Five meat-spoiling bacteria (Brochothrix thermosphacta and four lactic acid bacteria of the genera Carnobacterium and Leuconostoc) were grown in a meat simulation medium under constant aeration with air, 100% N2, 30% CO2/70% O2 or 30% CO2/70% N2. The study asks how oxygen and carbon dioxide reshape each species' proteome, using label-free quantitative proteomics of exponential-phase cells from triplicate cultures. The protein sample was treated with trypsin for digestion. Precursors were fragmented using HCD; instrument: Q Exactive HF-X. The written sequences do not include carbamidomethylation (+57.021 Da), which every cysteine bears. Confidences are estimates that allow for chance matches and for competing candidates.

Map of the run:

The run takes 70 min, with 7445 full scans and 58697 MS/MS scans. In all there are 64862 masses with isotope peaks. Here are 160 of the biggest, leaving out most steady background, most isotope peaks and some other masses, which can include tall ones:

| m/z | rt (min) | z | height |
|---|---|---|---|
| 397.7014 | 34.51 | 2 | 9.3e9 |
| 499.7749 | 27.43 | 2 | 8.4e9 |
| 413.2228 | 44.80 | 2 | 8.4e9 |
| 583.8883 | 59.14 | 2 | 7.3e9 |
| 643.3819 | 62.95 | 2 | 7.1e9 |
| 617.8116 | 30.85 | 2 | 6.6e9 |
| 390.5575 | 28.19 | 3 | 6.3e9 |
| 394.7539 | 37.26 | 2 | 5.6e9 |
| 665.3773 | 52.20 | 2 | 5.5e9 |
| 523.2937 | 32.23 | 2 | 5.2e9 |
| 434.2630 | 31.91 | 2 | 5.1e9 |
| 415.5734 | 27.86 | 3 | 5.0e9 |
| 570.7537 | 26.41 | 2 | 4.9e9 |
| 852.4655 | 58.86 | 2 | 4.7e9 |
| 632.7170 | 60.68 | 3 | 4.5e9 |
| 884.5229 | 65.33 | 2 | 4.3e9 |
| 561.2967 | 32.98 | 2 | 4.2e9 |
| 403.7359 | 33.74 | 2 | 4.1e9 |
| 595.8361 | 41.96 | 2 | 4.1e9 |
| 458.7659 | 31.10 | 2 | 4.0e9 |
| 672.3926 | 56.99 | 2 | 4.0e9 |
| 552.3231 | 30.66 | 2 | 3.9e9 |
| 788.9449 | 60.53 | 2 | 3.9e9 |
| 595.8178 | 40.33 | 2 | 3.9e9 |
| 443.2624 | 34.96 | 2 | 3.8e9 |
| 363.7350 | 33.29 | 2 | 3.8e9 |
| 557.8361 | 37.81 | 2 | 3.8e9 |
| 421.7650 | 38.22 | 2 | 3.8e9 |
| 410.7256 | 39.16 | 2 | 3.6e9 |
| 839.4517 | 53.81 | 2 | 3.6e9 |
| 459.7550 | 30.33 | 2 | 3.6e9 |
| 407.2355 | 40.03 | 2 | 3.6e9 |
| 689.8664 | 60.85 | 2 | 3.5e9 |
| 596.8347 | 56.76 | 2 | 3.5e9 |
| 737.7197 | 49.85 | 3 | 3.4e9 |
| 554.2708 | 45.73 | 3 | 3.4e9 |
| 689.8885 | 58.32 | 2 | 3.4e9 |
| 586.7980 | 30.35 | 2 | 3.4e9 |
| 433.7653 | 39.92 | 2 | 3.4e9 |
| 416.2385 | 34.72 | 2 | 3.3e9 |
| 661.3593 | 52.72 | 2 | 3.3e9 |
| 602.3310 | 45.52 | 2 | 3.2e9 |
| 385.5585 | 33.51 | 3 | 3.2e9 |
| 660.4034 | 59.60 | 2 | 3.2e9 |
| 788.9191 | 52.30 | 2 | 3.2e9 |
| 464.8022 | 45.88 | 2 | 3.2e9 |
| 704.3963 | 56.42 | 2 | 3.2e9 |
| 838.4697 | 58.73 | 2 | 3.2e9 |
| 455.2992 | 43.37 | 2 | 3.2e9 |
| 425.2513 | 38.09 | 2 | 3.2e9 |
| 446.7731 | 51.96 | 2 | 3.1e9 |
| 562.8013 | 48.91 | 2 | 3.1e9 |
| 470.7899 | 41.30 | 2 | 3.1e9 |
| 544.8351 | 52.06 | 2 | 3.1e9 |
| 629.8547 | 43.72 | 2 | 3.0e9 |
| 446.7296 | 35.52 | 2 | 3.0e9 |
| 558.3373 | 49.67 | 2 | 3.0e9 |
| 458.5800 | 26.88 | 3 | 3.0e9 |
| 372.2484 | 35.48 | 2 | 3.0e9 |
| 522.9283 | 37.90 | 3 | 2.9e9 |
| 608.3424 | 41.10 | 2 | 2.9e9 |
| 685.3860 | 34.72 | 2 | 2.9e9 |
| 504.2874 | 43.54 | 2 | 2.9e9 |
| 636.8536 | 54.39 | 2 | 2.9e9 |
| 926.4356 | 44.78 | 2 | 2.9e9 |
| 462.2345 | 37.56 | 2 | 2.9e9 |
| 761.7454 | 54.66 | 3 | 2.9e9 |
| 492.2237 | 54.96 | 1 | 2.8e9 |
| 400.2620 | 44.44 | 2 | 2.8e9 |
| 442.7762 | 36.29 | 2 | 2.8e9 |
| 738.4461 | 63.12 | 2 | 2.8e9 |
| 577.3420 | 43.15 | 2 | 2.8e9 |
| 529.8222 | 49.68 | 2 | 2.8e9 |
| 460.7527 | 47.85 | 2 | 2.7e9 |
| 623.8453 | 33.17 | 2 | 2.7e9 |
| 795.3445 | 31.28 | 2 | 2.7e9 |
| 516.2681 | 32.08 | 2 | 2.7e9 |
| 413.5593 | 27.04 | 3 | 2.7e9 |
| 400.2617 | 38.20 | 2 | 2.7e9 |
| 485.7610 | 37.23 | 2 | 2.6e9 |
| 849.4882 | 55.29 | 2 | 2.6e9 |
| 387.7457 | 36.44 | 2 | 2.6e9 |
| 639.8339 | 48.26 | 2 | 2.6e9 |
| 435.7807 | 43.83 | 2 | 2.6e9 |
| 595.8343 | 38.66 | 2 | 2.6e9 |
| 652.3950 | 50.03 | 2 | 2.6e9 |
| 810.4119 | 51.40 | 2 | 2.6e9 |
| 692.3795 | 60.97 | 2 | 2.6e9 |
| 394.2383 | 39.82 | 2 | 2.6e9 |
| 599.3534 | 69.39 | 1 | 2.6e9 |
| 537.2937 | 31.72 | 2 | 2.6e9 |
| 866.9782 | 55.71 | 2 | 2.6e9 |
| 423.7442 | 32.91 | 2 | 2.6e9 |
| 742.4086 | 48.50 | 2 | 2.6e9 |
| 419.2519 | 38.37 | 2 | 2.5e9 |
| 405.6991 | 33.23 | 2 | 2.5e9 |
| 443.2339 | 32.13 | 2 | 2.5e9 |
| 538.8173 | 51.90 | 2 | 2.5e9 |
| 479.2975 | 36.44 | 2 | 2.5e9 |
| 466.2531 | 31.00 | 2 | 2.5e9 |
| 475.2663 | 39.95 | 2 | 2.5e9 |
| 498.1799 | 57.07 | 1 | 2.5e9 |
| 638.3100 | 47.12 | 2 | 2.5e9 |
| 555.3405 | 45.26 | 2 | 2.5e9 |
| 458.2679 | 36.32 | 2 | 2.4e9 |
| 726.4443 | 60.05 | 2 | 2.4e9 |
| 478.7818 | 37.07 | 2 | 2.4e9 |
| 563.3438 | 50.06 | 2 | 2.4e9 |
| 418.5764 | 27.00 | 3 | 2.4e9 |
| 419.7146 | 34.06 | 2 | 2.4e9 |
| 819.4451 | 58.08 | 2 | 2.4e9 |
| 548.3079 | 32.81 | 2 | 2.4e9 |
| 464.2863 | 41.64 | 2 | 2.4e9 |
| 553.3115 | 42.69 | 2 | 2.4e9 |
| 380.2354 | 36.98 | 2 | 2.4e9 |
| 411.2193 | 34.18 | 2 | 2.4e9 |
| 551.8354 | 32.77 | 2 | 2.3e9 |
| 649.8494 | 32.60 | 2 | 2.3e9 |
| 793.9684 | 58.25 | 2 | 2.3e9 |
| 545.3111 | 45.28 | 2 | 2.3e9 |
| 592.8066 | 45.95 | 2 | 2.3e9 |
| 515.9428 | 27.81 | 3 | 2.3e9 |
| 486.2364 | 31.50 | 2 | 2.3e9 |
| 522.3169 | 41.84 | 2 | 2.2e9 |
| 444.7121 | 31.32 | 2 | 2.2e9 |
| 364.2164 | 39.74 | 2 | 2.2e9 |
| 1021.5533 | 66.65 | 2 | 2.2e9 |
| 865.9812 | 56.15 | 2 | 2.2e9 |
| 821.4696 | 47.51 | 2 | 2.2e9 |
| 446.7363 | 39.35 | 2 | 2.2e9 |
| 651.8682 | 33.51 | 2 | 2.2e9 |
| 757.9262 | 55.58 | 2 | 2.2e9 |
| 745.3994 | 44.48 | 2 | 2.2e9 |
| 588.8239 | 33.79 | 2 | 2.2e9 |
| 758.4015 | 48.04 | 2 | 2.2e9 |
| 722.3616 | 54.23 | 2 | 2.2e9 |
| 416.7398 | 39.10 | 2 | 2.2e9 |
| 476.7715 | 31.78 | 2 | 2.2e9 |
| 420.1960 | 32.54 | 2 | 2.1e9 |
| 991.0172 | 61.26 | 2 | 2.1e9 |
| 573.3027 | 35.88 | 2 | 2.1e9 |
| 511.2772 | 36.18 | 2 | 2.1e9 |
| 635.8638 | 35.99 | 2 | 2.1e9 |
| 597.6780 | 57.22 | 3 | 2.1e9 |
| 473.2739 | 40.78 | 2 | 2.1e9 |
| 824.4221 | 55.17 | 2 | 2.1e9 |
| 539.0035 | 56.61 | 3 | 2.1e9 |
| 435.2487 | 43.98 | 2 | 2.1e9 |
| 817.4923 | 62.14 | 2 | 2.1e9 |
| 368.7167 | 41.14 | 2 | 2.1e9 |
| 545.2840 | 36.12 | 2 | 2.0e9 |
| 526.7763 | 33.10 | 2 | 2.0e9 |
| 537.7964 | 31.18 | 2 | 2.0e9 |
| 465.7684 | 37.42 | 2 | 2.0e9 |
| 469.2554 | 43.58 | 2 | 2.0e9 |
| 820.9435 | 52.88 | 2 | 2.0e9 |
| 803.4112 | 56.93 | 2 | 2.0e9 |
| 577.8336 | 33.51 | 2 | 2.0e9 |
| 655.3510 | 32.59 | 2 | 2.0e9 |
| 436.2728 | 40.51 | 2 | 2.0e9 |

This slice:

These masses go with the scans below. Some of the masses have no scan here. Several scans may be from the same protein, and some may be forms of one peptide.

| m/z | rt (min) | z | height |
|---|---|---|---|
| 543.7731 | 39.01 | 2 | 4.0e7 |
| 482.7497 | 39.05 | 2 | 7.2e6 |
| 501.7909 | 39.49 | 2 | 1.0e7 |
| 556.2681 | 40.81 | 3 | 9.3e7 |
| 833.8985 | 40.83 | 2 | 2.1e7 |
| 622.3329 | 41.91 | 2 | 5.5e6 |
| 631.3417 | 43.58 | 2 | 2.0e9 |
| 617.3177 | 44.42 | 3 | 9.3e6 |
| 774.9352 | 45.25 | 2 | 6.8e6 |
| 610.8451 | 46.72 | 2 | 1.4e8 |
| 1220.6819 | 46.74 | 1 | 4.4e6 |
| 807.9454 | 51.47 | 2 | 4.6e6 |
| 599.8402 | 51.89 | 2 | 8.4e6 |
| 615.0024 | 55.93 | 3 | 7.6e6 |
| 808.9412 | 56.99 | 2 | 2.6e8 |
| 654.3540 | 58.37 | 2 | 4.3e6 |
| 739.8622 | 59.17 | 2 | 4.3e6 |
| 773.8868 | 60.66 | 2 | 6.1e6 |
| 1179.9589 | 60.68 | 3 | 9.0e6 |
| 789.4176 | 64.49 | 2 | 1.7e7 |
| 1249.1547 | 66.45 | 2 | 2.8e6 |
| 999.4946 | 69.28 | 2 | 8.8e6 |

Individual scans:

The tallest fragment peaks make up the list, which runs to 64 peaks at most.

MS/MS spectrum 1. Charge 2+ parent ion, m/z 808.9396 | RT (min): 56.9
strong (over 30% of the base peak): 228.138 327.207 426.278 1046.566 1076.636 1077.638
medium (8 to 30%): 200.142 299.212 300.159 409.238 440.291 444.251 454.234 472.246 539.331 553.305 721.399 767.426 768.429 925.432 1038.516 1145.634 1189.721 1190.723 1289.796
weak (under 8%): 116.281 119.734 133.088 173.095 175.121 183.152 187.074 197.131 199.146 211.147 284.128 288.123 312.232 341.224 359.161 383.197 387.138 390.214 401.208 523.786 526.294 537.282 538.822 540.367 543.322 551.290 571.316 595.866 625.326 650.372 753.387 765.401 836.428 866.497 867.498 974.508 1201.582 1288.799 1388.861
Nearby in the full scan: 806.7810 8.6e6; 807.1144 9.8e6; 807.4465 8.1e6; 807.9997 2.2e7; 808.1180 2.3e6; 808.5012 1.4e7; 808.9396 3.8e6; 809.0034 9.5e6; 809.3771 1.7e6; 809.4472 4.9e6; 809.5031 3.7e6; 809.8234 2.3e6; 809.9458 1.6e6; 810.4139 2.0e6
Match: ATEGLVPIDGLEQFK
Confidence in the match: very high
Close rivals: n/a
From: Branched-chain-amino-acid aminotransferase (ilvE, A0A1D2K8Z0)
Interpreted peaks: 1046.566 y9; 472.246 b5; 454.234 b5-H2O; 553.305 b6-H2O; 1145.634 y10; 444.251 a5; 721.399 y6; 300.159 internal EGL; 359.161 b4; 173.095 b2; 523.786 y9 2+; 543.322 a6; 836.428 y7; 571.316 b6; 383.197 internal PIDG; 551.290 y4; 284.128 b3-H2O; 288.123 internal TEG; 625.326 internal PIDGLE; 401.208 internal TEGL
Another precursor seems to contribute: NLVVLPIVGSTIPHR, 2+, precursor 808.00. Ions: 175.121 y1; 228.138 b2; 327.207 b3; 409.238 y3; 426.278 b4; 767.426 y7; 866.497 y8; 1076.636 y10; 1189.721 y11; 1288.799 y12

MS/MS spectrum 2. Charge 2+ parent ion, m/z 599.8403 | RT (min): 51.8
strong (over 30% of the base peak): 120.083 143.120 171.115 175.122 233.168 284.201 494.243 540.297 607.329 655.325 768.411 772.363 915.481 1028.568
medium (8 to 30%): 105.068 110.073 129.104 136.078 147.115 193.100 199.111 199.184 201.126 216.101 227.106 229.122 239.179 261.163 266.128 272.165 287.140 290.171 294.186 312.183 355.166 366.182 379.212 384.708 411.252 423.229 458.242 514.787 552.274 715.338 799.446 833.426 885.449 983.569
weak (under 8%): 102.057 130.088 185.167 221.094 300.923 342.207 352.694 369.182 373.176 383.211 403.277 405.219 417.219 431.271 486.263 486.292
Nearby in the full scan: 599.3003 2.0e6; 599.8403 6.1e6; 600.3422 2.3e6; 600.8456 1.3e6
Match: GILFLDEVHR
Confidence in the match: very high
Close rivals: n/a
From: Putative transcriptional regulator (NifA/NtrC family), LevR (BTBSAS_40058, A0A1D2KTN0)
Interpreted peaks: 768.411 y6; 915.481 y7; 655.325 y5; 143.120 a2; 171.115 b2; 284.201 b3; 233.168 internal LF-CO; 120.083 F immonium; 540.297 y4; 1028.568 y8; 175.122 y1; 261.163 internal LF; 458.242 y7 2+; 514.787 y8 2+; 201.126 internal LD-CO; 411.252 y3; 312.183 y2; 110.073 H immonium; 366.182 internal EVH; 384.708 y6 2+; 229.122 internal LD; 431.271 b4; 403.277 a4; 102.057 E immonium

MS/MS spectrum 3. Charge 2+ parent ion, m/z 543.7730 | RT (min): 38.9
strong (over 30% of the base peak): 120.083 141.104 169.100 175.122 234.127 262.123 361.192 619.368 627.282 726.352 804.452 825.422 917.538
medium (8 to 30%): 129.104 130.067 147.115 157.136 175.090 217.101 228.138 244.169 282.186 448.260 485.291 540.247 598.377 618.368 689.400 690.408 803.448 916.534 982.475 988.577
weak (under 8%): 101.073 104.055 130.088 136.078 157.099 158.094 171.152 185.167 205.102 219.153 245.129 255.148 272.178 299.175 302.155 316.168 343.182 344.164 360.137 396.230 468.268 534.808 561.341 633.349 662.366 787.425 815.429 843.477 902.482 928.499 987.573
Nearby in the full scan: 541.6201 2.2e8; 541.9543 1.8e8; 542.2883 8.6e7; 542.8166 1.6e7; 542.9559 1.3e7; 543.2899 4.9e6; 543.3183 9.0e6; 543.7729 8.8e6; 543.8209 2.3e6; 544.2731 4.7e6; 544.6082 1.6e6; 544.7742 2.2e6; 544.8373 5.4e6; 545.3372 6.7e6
Match: NFVVSSYDR
Confidence in the match: very high
Close rivals: n/a
From: Branched-chain-amino-acid aminotransferase (ilvE, A0A1D2K8Z0)
Interpreted peaks: 726.352 y6; 234.127 a2; 825.422 y7; 627.282 y5; 262.123 b2; 361.192 b3; 120.083 F immonium; 175.122 y1; 540.247 y4; 344.164 b3-NH3; 343.182 b3-H2O; 136.078 Y immonium; 158.094 y1-NH3

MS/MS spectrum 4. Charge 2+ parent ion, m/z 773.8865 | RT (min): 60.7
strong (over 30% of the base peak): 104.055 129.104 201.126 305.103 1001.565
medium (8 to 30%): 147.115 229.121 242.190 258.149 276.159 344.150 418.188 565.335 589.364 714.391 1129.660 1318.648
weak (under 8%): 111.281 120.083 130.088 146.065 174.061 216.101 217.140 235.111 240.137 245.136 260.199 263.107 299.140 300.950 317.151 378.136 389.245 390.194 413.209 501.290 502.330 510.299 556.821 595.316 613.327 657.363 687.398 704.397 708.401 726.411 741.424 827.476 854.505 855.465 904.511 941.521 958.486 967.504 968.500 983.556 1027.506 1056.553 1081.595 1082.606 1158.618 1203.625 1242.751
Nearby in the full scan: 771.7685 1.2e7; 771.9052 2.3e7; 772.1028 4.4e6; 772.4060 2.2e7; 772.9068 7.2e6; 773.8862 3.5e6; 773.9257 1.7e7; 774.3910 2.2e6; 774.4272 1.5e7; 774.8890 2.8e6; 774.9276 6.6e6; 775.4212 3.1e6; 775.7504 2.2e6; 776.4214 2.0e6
Match: DIDFN(deam)NLGFSYIK
Confidence in the match: high
Close rivals: n/a
From: Branched-chain-amino-acid aminotransferase (ilvE, A0A1D2K8Z0)
Interpreted peaks: 129.104 y1-H2O; 201.126 a2; 242.190 y2-H2O; 147.115 y1; 714.391 y6; 229.121 b2; 344.150 b3; 1318.648 y11; 130.088 y1-NH3; 1056.553 y9; 510.299 y4; 941.521 y8; 120.083 F immonium; 1203.625 y10; 827.476 y7; 260.199 y2; 657.363 y5; 378.136 internal DFN(deam)

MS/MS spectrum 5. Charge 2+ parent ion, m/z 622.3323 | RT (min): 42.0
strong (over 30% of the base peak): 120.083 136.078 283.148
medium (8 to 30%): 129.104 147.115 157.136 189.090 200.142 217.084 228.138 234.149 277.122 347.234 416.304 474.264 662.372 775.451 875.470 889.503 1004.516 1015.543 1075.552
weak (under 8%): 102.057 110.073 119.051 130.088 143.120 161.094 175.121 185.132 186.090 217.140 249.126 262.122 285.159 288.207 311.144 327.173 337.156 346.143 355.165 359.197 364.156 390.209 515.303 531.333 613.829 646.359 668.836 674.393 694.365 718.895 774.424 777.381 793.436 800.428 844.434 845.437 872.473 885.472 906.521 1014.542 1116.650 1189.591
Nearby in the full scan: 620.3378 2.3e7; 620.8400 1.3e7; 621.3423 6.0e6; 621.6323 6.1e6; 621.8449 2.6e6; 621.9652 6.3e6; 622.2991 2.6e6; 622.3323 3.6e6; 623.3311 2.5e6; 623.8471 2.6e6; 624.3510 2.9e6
Match: D(-h2o)GSINLFRPDK
Confidence in the match: low
Close rivals: DGS(-h2o)INLFRPDK, very low
The doubt is over which residue is modified.
From: Branched-chain-amino-acid aminotransferase (ilvE, A0A1D2K8Z0)
Interpreted peaks, taking the likeliest candidate: 120.083 F immonium; 662.372 y5; 889.503 y7; 147.115 y1; 129.104 y1-H2O; 775.451 y6; 359.197 y3; 355.165 b4; 515.303 y4; 130.088 y1-NH3; 327.173 a4; 885.472 b8; 872.473 y7-NH3; 337.156 b4-H2O

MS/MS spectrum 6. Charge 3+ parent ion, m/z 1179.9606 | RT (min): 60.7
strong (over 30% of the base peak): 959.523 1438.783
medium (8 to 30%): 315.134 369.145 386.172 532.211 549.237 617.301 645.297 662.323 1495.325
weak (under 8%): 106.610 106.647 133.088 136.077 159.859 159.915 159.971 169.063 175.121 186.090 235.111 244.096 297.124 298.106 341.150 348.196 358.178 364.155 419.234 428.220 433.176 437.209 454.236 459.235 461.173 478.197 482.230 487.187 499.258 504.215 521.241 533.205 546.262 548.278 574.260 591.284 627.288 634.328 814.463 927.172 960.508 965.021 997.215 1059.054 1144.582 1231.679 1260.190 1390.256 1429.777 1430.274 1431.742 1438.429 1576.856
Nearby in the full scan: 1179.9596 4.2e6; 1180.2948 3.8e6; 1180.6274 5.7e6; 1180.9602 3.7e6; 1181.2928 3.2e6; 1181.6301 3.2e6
Match: ANEAYLPPYGTGGSLYLRPFIIGTGDNIGVNAAR
Confidence in the match: high
Close rivals: n/a
From: Branched-chain-amino-acid aminotransferase (ilvE, A0A1D2K8Z0)
Interpreted peaks: 1438.783 y28 2+; 549.237 b5; 315.134 b3; 662.323 b6; 386.172 b4; 369.145 b4-NH3; 645.297 b6-NH3; 532.211 b5-NH3; 1495.325 y29 2+; 814.463 y8; 1390.256 y27 2+; 1430.274 y28-NH3 2+; 186.090 b2; 634.328 a6; 521.241 a5; 1260.190 y25 2+; 1576.856 y30 2+; 244.096 internal NE; 1429.777 y28-H2O 2+; 136.077 Y immonium; 478.197 internal NEAY; 364.155 internal EAY; 348.196 internal AYL; 297.124 b3-H2O; 298.106 b3-NH3; 235.111 internal AY; 358.178 a4; 175.121 y1; 1231.679 y24 2+; 169.063 b2-NH3; 1144.582 y12

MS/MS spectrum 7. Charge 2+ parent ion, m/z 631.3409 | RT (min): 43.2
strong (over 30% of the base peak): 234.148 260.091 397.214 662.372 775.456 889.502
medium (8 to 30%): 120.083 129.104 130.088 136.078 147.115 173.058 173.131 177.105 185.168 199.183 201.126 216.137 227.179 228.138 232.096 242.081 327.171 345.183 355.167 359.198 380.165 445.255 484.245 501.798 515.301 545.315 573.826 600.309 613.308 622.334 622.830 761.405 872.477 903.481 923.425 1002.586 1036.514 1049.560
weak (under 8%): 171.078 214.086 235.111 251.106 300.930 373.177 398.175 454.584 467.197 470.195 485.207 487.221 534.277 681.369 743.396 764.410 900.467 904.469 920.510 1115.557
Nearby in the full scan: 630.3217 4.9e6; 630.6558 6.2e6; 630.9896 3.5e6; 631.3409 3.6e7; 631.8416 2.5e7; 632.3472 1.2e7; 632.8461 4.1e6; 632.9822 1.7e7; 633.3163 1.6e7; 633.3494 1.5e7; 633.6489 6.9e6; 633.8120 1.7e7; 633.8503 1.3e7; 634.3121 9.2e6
Match: DGSINLFRPDK
Confidence in the match: very high
Close rivals: n/a
From: Branched-chain-amino-acid aminotransferase (ilvE, A0A1D2K8Z0)
Interpreted peaks: 889.502 y7; 260.091 b3; 662.372 y5; 775.456 y6; 359.198 y3; 515.301 y4; 242.081 b3-H2O; 573.826 y10 2+; 173.131 internal SI-CO; 355.167 b4-H2O; 147.115 y1; 622.830 prec-NH3 2+; 903.481 b8; 129.104 y1-H2O; 232.096 a3; 501.798 y8 2+; 545.315 y9 2+; 1002.586 y8; 173.058 b2; 120.083 F immonium; 872.477 y7-NH3; 445.255 y7 2+; 622.334 prec-H2O 2+; 228.138 internal IN; 345.183 a4; 130.088 y1-NH3; 201.126 internal SI; 600.309 b6; 487.221 b5; 1115.557 b10; 470.195 b5-NH3; 373.177 b4

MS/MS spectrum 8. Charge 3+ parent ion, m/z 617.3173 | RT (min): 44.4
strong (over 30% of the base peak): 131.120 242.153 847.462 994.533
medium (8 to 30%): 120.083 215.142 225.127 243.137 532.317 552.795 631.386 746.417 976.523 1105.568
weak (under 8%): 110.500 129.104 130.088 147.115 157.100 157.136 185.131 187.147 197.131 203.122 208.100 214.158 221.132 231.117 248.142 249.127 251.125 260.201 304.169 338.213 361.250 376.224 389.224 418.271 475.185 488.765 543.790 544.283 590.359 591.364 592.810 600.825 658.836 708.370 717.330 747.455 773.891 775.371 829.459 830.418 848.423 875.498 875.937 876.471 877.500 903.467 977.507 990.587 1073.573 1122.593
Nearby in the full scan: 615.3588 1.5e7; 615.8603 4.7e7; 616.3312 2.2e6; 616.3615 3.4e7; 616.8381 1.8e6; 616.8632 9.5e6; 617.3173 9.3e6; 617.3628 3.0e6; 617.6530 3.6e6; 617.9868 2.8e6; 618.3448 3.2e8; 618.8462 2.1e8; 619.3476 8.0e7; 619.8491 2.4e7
Match: VGFMVDQGIKDEEINR
Confidence in the match: high
Close rivals: n/a
From: Putative transcriptional regulator (NifA/NtrC family), LevR (BTBSAS_40058, A0A1D2KTN0)
Interpreted peaks: 120.083 F immonium; 875.937 y15 2+; 708.370 y12 2+; 773.891 y13 2+; 129.104 a2; 658.836 y11 2+; 304.169 b3; 592.810 y10-NH3 2+; 157.100 b2; 903.467 y7; 775.371 y6; 1073.573 y9

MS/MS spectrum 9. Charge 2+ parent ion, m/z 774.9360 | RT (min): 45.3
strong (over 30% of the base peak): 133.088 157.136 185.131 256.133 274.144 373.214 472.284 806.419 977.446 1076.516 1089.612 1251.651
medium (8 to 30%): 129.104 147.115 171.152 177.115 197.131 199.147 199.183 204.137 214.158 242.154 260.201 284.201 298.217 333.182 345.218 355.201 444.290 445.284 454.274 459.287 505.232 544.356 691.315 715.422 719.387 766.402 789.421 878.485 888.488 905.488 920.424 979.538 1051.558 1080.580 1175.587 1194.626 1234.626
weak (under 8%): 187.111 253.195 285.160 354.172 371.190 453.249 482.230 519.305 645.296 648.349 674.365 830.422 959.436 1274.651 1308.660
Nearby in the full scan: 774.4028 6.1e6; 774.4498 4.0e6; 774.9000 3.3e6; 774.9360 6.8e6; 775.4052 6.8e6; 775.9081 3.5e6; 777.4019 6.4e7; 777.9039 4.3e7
Match: ALIGNTTYGNVGQLK
Confidence in the match: very high
Close rivals: n/a
From: Putative transcriptional regulator (NifA/NtrC family), LevR (BTBSAS_40058, A0A1D2KTN0)
Interpreted peaks: 185.131 b2; 157.136 a2; 1251.651 y12; 878.485 y8; 979.538 y9; 715.422 y7; 445.284 y4; 1080.580 y10; 147.115 y1; 298.217 b3; 129.104 y1-H2O; 1194.626 y11; 260.201 y2; 284.201 internal LIG; 1234.626 y12-NH3; 544.356 y5; 285.160 internal IGN; 674.365 y13-NH3 2+
Another precursor seems to contribute: SSVVVVGTQWGDEGK, 2+, precursor 774.40. Ions: 204.137 y2; 274.144 b3; 333.182 y3; 373.214 b4; 472.284 b5; 505.232 y5; 691.315 y6; 920.424 y8; 977.446 y9; 1076.516 y10; 1175.587 y11; 1274.651 y12

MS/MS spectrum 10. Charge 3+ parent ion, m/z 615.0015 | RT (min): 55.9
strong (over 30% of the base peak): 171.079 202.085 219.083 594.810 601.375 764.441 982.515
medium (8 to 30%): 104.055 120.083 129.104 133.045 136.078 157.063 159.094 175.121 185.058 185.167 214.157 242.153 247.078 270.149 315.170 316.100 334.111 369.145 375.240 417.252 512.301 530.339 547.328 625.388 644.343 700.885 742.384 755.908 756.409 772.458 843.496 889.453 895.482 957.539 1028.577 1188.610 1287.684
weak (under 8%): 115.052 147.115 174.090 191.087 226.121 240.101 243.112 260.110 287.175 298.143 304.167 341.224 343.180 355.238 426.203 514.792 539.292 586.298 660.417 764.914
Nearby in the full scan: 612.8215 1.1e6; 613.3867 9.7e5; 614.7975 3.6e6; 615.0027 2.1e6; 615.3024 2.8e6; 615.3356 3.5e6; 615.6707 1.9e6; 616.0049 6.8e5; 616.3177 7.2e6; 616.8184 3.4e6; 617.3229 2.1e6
Match: SNIQLVCANAFLHSLR
Confidence in the match: very high
Close rivals: n/a
From: Putative transcriptional regulator (NifA/NtrC family), LevR (BTBSAS_40058, A0A1D2KTN0)
Interpreted peaks: 202.085 b2; 594.810 y10 2+; 242.153 internal IQ; 315.170 b3; 512.301 y4; 644.343 y11 2+; 1188.610 y10; 756.409 y13-NH3 2+; 700.885 y12 2+; 175.121 y1; 772.458 y6; 1028.577 y9; 957.539 y8; 375.240 y3; 625.388 y5; 120.083 F immonium; 843.496 y7; 755.908 y13-H2O 2+; 214.157 internal IQ-CO; 185.058 b2-NH3; 133.045 C(cam) immonium; 1287.684 y11; 426.203 b4-NH3; 514.792 y9 2+; 298.143 b3-NH3; 764.914 y13 2+; 287.175 a3; 586.298 y10-NH3 2+; 355.238 internal IQL; 174.090 a2; 260.110 internal VC; 341.224 internal QLV; 539.292 b5-NH3
Another precursor seems to contribute: DMSMYALIER, 2+, precursor 614.80. Ions: 247.078 b2; 304.167 y2; 334.111 b3; 417.252 y3; 530.339 y4; 601.375 y5; 764.441 y6; 895.482 y7; 982.515 y8

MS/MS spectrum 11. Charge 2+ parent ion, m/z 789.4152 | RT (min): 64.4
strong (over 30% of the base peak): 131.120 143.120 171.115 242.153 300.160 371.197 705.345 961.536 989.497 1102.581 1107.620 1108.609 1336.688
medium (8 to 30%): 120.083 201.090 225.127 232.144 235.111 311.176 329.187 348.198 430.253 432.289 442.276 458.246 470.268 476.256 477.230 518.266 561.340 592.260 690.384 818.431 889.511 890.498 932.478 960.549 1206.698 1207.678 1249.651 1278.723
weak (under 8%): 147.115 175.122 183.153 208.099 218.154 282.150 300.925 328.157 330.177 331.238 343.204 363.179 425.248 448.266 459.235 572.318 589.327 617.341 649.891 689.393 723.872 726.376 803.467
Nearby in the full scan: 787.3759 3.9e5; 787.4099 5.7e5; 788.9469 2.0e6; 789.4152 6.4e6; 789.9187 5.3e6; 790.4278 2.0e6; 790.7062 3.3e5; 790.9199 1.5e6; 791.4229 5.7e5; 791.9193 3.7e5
Match: LQSFLGNILDNMGR
Confidence in the match: high
Close rivals: n/a
From: Putative transcriptional regulator (NifA/NtrC family), LevR (BTBSAS_40058, A0A1D2KTN0)
Interpreted peaks: 989.497 y9; 1336.688 y12; 242.153 b2; 705.345 y6; 1102.581 y10; 477.230 y4; 329.187 b3; 592.260 y5; 1249.651 y11; 225.127 b2-NH3; 932.478 y8; 311.176 b3-H2O; 818.431 y7; 458.246 b4-H2O; 235.111 internal SF; 120.083 F immonium; 348.198 internal SFL; 232.144 y2; 476.256 b4; 572.318 b5-NH3; 723.872 y13-H2O 2+; 175.122 y1; 459.235 b4-NH3
Another precursor seems to contribute: AVEAVFASIQETLAK, 2+, precursor 788.95. Ions: 147.115 y1; 171.115 b2; 218.154 y2; 300.160 b3; 331.238 y3; 371.197 b4; 432.289 y4; 470.268 b5; 617.341 b6; 689.393 y6; 889.511 y8; 960.549 y9; 1107.620 y10; 1206.698 y11

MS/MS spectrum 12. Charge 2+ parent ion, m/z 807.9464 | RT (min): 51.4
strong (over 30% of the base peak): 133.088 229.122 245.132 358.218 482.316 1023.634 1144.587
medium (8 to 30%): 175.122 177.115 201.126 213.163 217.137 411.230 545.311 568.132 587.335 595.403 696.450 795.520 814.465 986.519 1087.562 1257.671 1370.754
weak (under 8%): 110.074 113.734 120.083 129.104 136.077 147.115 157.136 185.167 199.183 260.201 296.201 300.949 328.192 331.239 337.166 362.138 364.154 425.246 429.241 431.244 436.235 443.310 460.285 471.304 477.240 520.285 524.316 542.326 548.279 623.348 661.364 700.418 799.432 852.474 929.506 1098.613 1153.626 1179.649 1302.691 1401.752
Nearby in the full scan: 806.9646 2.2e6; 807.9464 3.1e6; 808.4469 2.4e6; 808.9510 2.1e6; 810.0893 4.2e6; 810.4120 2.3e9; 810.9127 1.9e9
Relative to scan 6, this peptide measures about 1922.98 Da lighter. The peaks in common include that scan's y1, y8 and y12.
Match: PFIIGTGDNIGVNAAR
Confidence in the match: very high
Close rivals: n/a
From: Branched-chain-amino-acid aminotransferase (ilvE, A0A1D2K8Z0)
Interpreted peaks: 245.132 b2; 1144.587 y12; 358.218 b3; 1257.671 y13; 217.137 a2; 986.519 y10; 1087.562 y11; 175.122 y1; 587.335 y6; 1370.754 y14; 814.465 y8; 471.304 b4; 443.310 a4; 431.244 y4; 120.083 F immonium; 799.432 prec-NH3 2+; 700.418 y7

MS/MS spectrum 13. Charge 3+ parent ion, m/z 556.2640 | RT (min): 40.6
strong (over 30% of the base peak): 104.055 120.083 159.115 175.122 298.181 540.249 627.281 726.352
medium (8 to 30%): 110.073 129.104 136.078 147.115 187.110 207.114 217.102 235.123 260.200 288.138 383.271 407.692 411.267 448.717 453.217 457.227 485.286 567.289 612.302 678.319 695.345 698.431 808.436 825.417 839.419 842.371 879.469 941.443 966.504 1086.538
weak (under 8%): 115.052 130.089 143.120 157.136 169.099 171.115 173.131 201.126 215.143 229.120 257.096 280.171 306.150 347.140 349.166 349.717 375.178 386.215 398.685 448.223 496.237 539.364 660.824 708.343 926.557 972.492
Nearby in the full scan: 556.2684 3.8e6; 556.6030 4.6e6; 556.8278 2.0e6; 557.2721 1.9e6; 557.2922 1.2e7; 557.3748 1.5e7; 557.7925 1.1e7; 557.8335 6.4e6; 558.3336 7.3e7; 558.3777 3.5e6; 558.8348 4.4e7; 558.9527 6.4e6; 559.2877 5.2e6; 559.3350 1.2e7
Relative to scan 3, this peptide measures about 580.24 Da heavier. Shared peaks include scan 3's y1, y4, y5, y6 and y7. Shifted by that mass: scan 3's b2 to 842.371 (b8 here), b3 to 941.443 (b9 here).
Match: GGMTPHNFVVSSYDR
Confidence in the match: high
Close rivals: n/a
From: Branched-chain-amino-acid aminotransferase (ilvE, A0A1D2K8Z0)
Interpreted peaks: 627.281 y5; 726.352 y6; 120.083 F immonium; 104.055 M immonium; 175.122 y1; 159.115 internal VS-CO; 540.249 y4; 187.110 internal VS; 842.371 b8; 941.443 b9; 453.217 y3; 612.302 y10 2+; 110.073 H immonium; 136.078 Y immonium; 235.123 internal PH; 1086.538 y9; 825.417 y7; 169.099 internal VS-H2O; 496.237 internal PHNF; 972.492 y8; 660.824 y11 2+; 347.140 b4; 708.343 y6-H2O; 115.052 b2; 349.166 internal PHN

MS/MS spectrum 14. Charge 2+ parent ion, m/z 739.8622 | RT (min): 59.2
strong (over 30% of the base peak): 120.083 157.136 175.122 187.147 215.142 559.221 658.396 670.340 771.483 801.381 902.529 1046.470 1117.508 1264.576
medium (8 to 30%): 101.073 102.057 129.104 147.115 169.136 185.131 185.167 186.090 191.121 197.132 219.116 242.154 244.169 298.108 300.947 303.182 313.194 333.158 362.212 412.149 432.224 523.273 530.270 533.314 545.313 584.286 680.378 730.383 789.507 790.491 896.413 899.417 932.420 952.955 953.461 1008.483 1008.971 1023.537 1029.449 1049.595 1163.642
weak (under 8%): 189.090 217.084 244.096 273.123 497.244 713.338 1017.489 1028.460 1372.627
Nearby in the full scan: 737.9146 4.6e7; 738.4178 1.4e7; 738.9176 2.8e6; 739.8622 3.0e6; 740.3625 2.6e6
Match: TLFANMMFNYAR
Confidence in the match: very high
Close rivals: n/a
From: Putative transcriptional regulator (NifA/NtrC family), LevR (BTBSAS_40058, A0A1D2KTN0)
Interpreted peaks: 187.147 a2; 215.142 b2; 120.083 F immonium; 801.381 y6; 1046.470 y8; 1117.508 y9; 1264.576 y10; 670.340 y5; 175.122 y1; 932.420 y7; 362.212 b3; 523.273 y4; 191.121 internal FA-CO; 197.132 b2-H2O; 219.116 internal FA; 333.158 internal FAN; 530.270 b5-NH3; 1029.449 y8-NH3
Another precursor seems to contribute: QGENFMILLEQR, 2+, precursor 739.39. Ions: 186.090 b2; 303.182 y2; 432.224 y3; 545.313 y4; 658.396 y5; 771.483 y6; 902.529 y7; 1049.595 y8; 1163.642 y9

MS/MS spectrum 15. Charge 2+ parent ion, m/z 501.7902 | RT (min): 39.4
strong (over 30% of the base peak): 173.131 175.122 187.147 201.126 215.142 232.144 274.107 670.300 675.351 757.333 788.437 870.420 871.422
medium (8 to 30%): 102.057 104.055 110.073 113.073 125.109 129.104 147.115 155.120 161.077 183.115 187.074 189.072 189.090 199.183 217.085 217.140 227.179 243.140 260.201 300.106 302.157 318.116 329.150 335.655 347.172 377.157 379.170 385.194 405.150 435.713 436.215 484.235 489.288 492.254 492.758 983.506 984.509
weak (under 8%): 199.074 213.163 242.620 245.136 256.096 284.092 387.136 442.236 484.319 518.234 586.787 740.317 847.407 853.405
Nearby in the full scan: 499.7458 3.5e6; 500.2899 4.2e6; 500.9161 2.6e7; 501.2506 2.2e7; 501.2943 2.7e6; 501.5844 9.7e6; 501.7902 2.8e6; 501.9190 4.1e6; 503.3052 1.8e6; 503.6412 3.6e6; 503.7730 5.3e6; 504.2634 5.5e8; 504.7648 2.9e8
Match: TLLGESNIR
Confidence in the match: high
Close rivals: n/a
From: Putative transcriptional regulator (NifA/NtrC family), LevR (BTBSAS_40058, A0A1D2KTN0)
Interpreted peaks: 187.147 a2; 788.437 y7; 675.351 y6; 215.142 b2; 175.122 y1; 102.057 E immonium; 489.288 y4
Another precursor seems to contribute: LSEGMILSGEHDGR, 3+, precursor 500.92. Ions: 201.126 b2; 232.144 y2; 347.172 y3; 484.235 y4; 518.234 b5; 670.300 y6; 757.333 y7; 870.420 y8; 983.506 y9

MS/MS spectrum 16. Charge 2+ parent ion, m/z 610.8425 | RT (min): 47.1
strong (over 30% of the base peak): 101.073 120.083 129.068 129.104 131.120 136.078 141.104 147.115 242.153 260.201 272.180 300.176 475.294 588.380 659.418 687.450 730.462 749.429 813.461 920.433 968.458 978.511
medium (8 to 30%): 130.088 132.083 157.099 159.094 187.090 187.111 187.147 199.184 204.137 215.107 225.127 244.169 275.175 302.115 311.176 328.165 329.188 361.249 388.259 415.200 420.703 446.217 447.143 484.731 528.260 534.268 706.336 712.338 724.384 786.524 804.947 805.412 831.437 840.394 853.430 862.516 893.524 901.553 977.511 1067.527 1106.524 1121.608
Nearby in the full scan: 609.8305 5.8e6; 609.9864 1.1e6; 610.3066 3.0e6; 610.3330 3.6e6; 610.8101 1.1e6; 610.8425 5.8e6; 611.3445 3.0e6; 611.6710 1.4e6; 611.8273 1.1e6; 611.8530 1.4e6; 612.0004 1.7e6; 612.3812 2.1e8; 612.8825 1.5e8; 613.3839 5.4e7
Match: VGGNYAASLLAGK
Confidence in the match: very high
Close rivals: n/a
From: Branched-chain-amino-acid aminotransferase (ilvE, A0A1D2K8Z0)
Interpreted peaks: 588.380 y6; 129.104 a2; 730.462 y8; 147.115 y1; 659.418 y7; 242.153 internal LAG; 136.078 Y immonium; 275.175 y3; 157.099 b2; 130.088 y1-NH3; 1121.608 y12; 893.524 y9; 204.137 y2; 187.111 y2-NH3; 388.259 y4; 328.165 b4

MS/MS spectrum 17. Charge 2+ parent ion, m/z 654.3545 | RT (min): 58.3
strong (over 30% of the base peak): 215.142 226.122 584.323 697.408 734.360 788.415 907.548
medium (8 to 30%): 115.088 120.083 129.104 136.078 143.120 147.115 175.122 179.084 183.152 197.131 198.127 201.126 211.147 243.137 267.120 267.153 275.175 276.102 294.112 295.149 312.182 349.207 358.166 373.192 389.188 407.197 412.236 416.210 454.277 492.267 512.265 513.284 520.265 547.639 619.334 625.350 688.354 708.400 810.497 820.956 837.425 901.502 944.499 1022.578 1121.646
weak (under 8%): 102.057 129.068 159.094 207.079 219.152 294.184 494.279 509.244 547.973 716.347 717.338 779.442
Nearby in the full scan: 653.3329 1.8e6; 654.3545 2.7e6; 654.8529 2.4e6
Match: (carb)-YSLLYLAEHR
Confidence in the match: high
Close rivals: n/a
From: Branched-chain-amino-acid aminotransferase (ilvE, A0A1D2K8Z0)
Interpreted peaks: 788.415 y6; 136.078 Y immonium; 389.188 b3-H2O; 901.502 y7; 294.112 b2; 625.350 y5; 407.197 b3; 512.265 y4; 276.102 b2-H2O; 179.084 a1; 175.122 y1; 312.182 y2; 207.079 b1; 102.057 E immonium

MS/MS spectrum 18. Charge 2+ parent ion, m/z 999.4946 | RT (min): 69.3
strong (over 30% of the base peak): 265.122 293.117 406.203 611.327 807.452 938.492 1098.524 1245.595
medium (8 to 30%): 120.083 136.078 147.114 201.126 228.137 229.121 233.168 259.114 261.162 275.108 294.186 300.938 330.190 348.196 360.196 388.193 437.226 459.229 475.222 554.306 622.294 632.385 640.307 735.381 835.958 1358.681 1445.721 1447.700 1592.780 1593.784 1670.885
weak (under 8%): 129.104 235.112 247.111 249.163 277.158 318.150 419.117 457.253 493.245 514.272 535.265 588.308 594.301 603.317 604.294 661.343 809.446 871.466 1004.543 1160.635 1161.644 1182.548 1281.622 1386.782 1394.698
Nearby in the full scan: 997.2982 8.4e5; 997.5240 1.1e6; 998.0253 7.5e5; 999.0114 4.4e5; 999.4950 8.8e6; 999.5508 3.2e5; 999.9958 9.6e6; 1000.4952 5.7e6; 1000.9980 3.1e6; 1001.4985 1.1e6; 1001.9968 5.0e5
Match: EYIFSIFCMPVGPYFK
Confidence in the match: very high
Close rivals: n/a
From: Branched-chain-amino-acid aminotransferase (ilvE, A0A1D2K8Z0)
Interpreted peaks: 293.117 b2; 807.452 y7; 1245.595 y10; 611.327 y5; 265.122 a2; 1098.524 y9; 406.203 b3; 938.492 y8; 554.306 y4; 120.083 F immonium; 388.193 b3-H2O; 1445.721 y12; 622.294 b5-H2O; 1593.784 y13 M+1; 1592.780 y13; 1358.681 y11; 147.114 y1; 275.108 b2-H2O; 136.078 Y immonium; 201.126 internal SI; 348.196 internal IFS; 294.186 y2; 261.162 internal IF; 640.307 b5; 735.381 b6-H2O; 233.168 internal IF-CO; 277.158 y2-NH3; 514.272 internal PVGPY; 129.104 y1-H2O; 594.301 y5-NH3; 535.265 b4-H2O; 457.253 y3; 235.112 internal FS; 318.150 internal GPY; 661.343 internal PVGPYF

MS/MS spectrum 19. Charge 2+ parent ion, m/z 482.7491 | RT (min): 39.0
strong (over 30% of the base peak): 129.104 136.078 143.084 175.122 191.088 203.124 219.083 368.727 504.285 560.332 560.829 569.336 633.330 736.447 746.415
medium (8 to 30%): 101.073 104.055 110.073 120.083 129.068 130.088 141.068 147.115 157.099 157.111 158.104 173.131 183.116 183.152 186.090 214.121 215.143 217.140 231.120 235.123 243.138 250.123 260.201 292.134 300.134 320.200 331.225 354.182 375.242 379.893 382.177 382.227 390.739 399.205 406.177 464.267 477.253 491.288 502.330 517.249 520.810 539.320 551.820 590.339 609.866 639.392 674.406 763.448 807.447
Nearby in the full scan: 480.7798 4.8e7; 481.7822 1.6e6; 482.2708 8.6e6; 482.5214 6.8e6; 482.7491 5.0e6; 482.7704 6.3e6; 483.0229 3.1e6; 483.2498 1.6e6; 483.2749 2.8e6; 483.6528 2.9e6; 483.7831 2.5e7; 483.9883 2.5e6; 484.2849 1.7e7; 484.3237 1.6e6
Match: SMIEESLR
Confidence in the match: very high
Close rivals: n/a
From: Putative transcriptional regulator (NifA/NtrC family), LevR (BTBSAS_40058, A0A1D2KTN0)
Interpreted peaks: 175.122 y1; 746.415 y6; 633.330 y5; 191.088 a2; 219.083 b2; 504.285 y4; 104.055 M immonium; 375.242 y3; 157.111 y1-H2O

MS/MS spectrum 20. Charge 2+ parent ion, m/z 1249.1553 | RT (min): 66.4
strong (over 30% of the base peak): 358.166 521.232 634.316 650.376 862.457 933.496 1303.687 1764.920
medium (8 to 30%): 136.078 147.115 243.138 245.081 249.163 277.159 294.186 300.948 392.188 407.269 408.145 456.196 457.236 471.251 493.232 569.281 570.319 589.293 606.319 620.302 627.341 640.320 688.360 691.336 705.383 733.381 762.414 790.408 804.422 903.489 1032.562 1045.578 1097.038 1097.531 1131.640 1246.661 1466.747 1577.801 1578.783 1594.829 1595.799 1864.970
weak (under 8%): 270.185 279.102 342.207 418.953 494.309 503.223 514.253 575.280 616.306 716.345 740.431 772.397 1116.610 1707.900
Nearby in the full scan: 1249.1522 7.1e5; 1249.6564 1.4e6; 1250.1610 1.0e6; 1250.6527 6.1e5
Match: LYDELVGIQYGDVVAPDGWIFK
Confidence in the match: very high
Close rivals: n/a
From: Branched-chain-amino-acid aminotransferase (ilvE, A0A1D2K8Z0)
Interpreted peaks: 862.457 y7; 933.496 y8; 521.232 b4; 1764.920 y16; 650.376 y5; 1303.687 y12; 358.166 internal DEL; 634.316 b5; 1466.747 y13; 1032.562 y9; 790.408 b7; 733.381 b6; 294.186 y2; 392.188 b3; 606.319 a5; 903.489 b8; 457.236 internal DELV; 1131.640 y10; 408.145 internal YDE; 136.078 Y immonium; 407.269 y3; 245.081 internal DE; 243.138 internal EL; 277.159 b2; 569.281 internal PDGWI; 249.163 a2; 456.196 internal PDGW; 147.115 y1; 1246.661 y11; 762.414 a7; 716.345 internal PDGWIF; 1707.900 y15; 772.397 b7-H2O; 342.207 internal ELV; 270.185 internal LVG; 279.102 internal YD; 503.223 b4-H2O; 616.306 b5-H2O

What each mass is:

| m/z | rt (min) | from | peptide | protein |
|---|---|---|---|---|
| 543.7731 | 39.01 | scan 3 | NFVVSSYDR | ilvE |
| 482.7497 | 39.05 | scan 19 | SMIEESLR | Putative transcriptional regulator (NifA/NtrC family), LevR (A0A1D2KTN0) |
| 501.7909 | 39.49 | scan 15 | TLLGESNIR | Putative transcriptional regulator (NifA/NtrC family), LevR (A0A1D2KTN0) |
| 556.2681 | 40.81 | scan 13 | GGMTPHNFVVSSYDR | ilvE |
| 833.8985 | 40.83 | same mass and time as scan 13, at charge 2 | GGMTPHNFVVSSYDR | ilvE |
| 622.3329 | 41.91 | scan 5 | D(-h2o)GSINLFRPDK (site uncertain) | ilvE |
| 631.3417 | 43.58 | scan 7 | DGSINLFRPDK | ilvE |
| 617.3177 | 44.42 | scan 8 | VGFMVDQGIKDEEINR | Putative transcriptional regulator (NifA/NtrC family), LevR (A0A1D2KTN0) |
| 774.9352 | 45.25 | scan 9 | ALIGNTTYGNVGQLK | Putative transcriptional regulator (NifA/NtrC family), LevR (A0A1D2KTN0) |
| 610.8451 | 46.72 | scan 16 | VGGNYAASLLAGK | ilvE |
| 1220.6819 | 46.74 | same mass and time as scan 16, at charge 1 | VGGNYAASLLAGK | ilvE |
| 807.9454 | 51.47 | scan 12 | PFIIGTGDNIGVNAAR | ilvE |
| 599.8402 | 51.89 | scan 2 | GILFLDEVHR | Putative transcriptional regulator (NifA/NtrC family), LevR (A0A1D2KTN0) |
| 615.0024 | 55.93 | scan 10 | SNIQLVCANAFLHSLR | Putative transcriptional regulator (NifA/NtrC family), LevR (A0A1D2KTN0) |
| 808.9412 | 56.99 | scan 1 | ATEGLVPIDGLEQFK | ilvE |
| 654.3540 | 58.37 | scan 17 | (carb)-YSLLYLAEHR | ilvE |
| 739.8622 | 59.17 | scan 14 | TLFANMMFNYAR | Putative transcriptional regulator (NifA/NtrC family), LevR (A0A1D2KTN0) |
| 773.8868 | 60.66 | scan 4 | DIDFN(deam)NLGFSYIK | ilvE |
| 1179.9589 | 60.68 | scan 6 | ANEAYLPPYGTGGSLYLRPFIIGTGDNIGVNAAR | ilvE |
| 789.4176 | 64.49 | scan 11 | LQSFLGNILDNMGR | Putative transcriptional regulator (NifA/NtrC family), LevR (A0A1D2KTN0) |
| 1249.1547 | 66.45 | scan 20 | LYDELVGIQYGDVVAPDGWIFK | ilvE |
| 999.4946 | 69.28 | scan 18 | EYIFSIFCMPVGPYFK | ilvE |

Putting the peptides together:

- Scans 1, 3, 4, 5, 6, 7, 12, 13, 16, 17, 18 and 20: 11 peptides of Branched-chain-amino-acid aminotransferase (ilvE, A0A1D2K8Z0). These scans cover residues 5-17, 68-78, 110-174, 185-197, 250-259, 264-278 and 317-338 of its 339 residues.
- Scans 2, 8, 9, 10, 11, 14, 15 and 19: 8 peptides of Putative transcriptional regulator (NifA/NtrC family), LevR (BTBSAS_40058, A0A1D2KTN0). These scans cover residues 151-162, 217-226, 325-355, 426-441, 485-492, 599-607 and 739-752 of its 943 residues.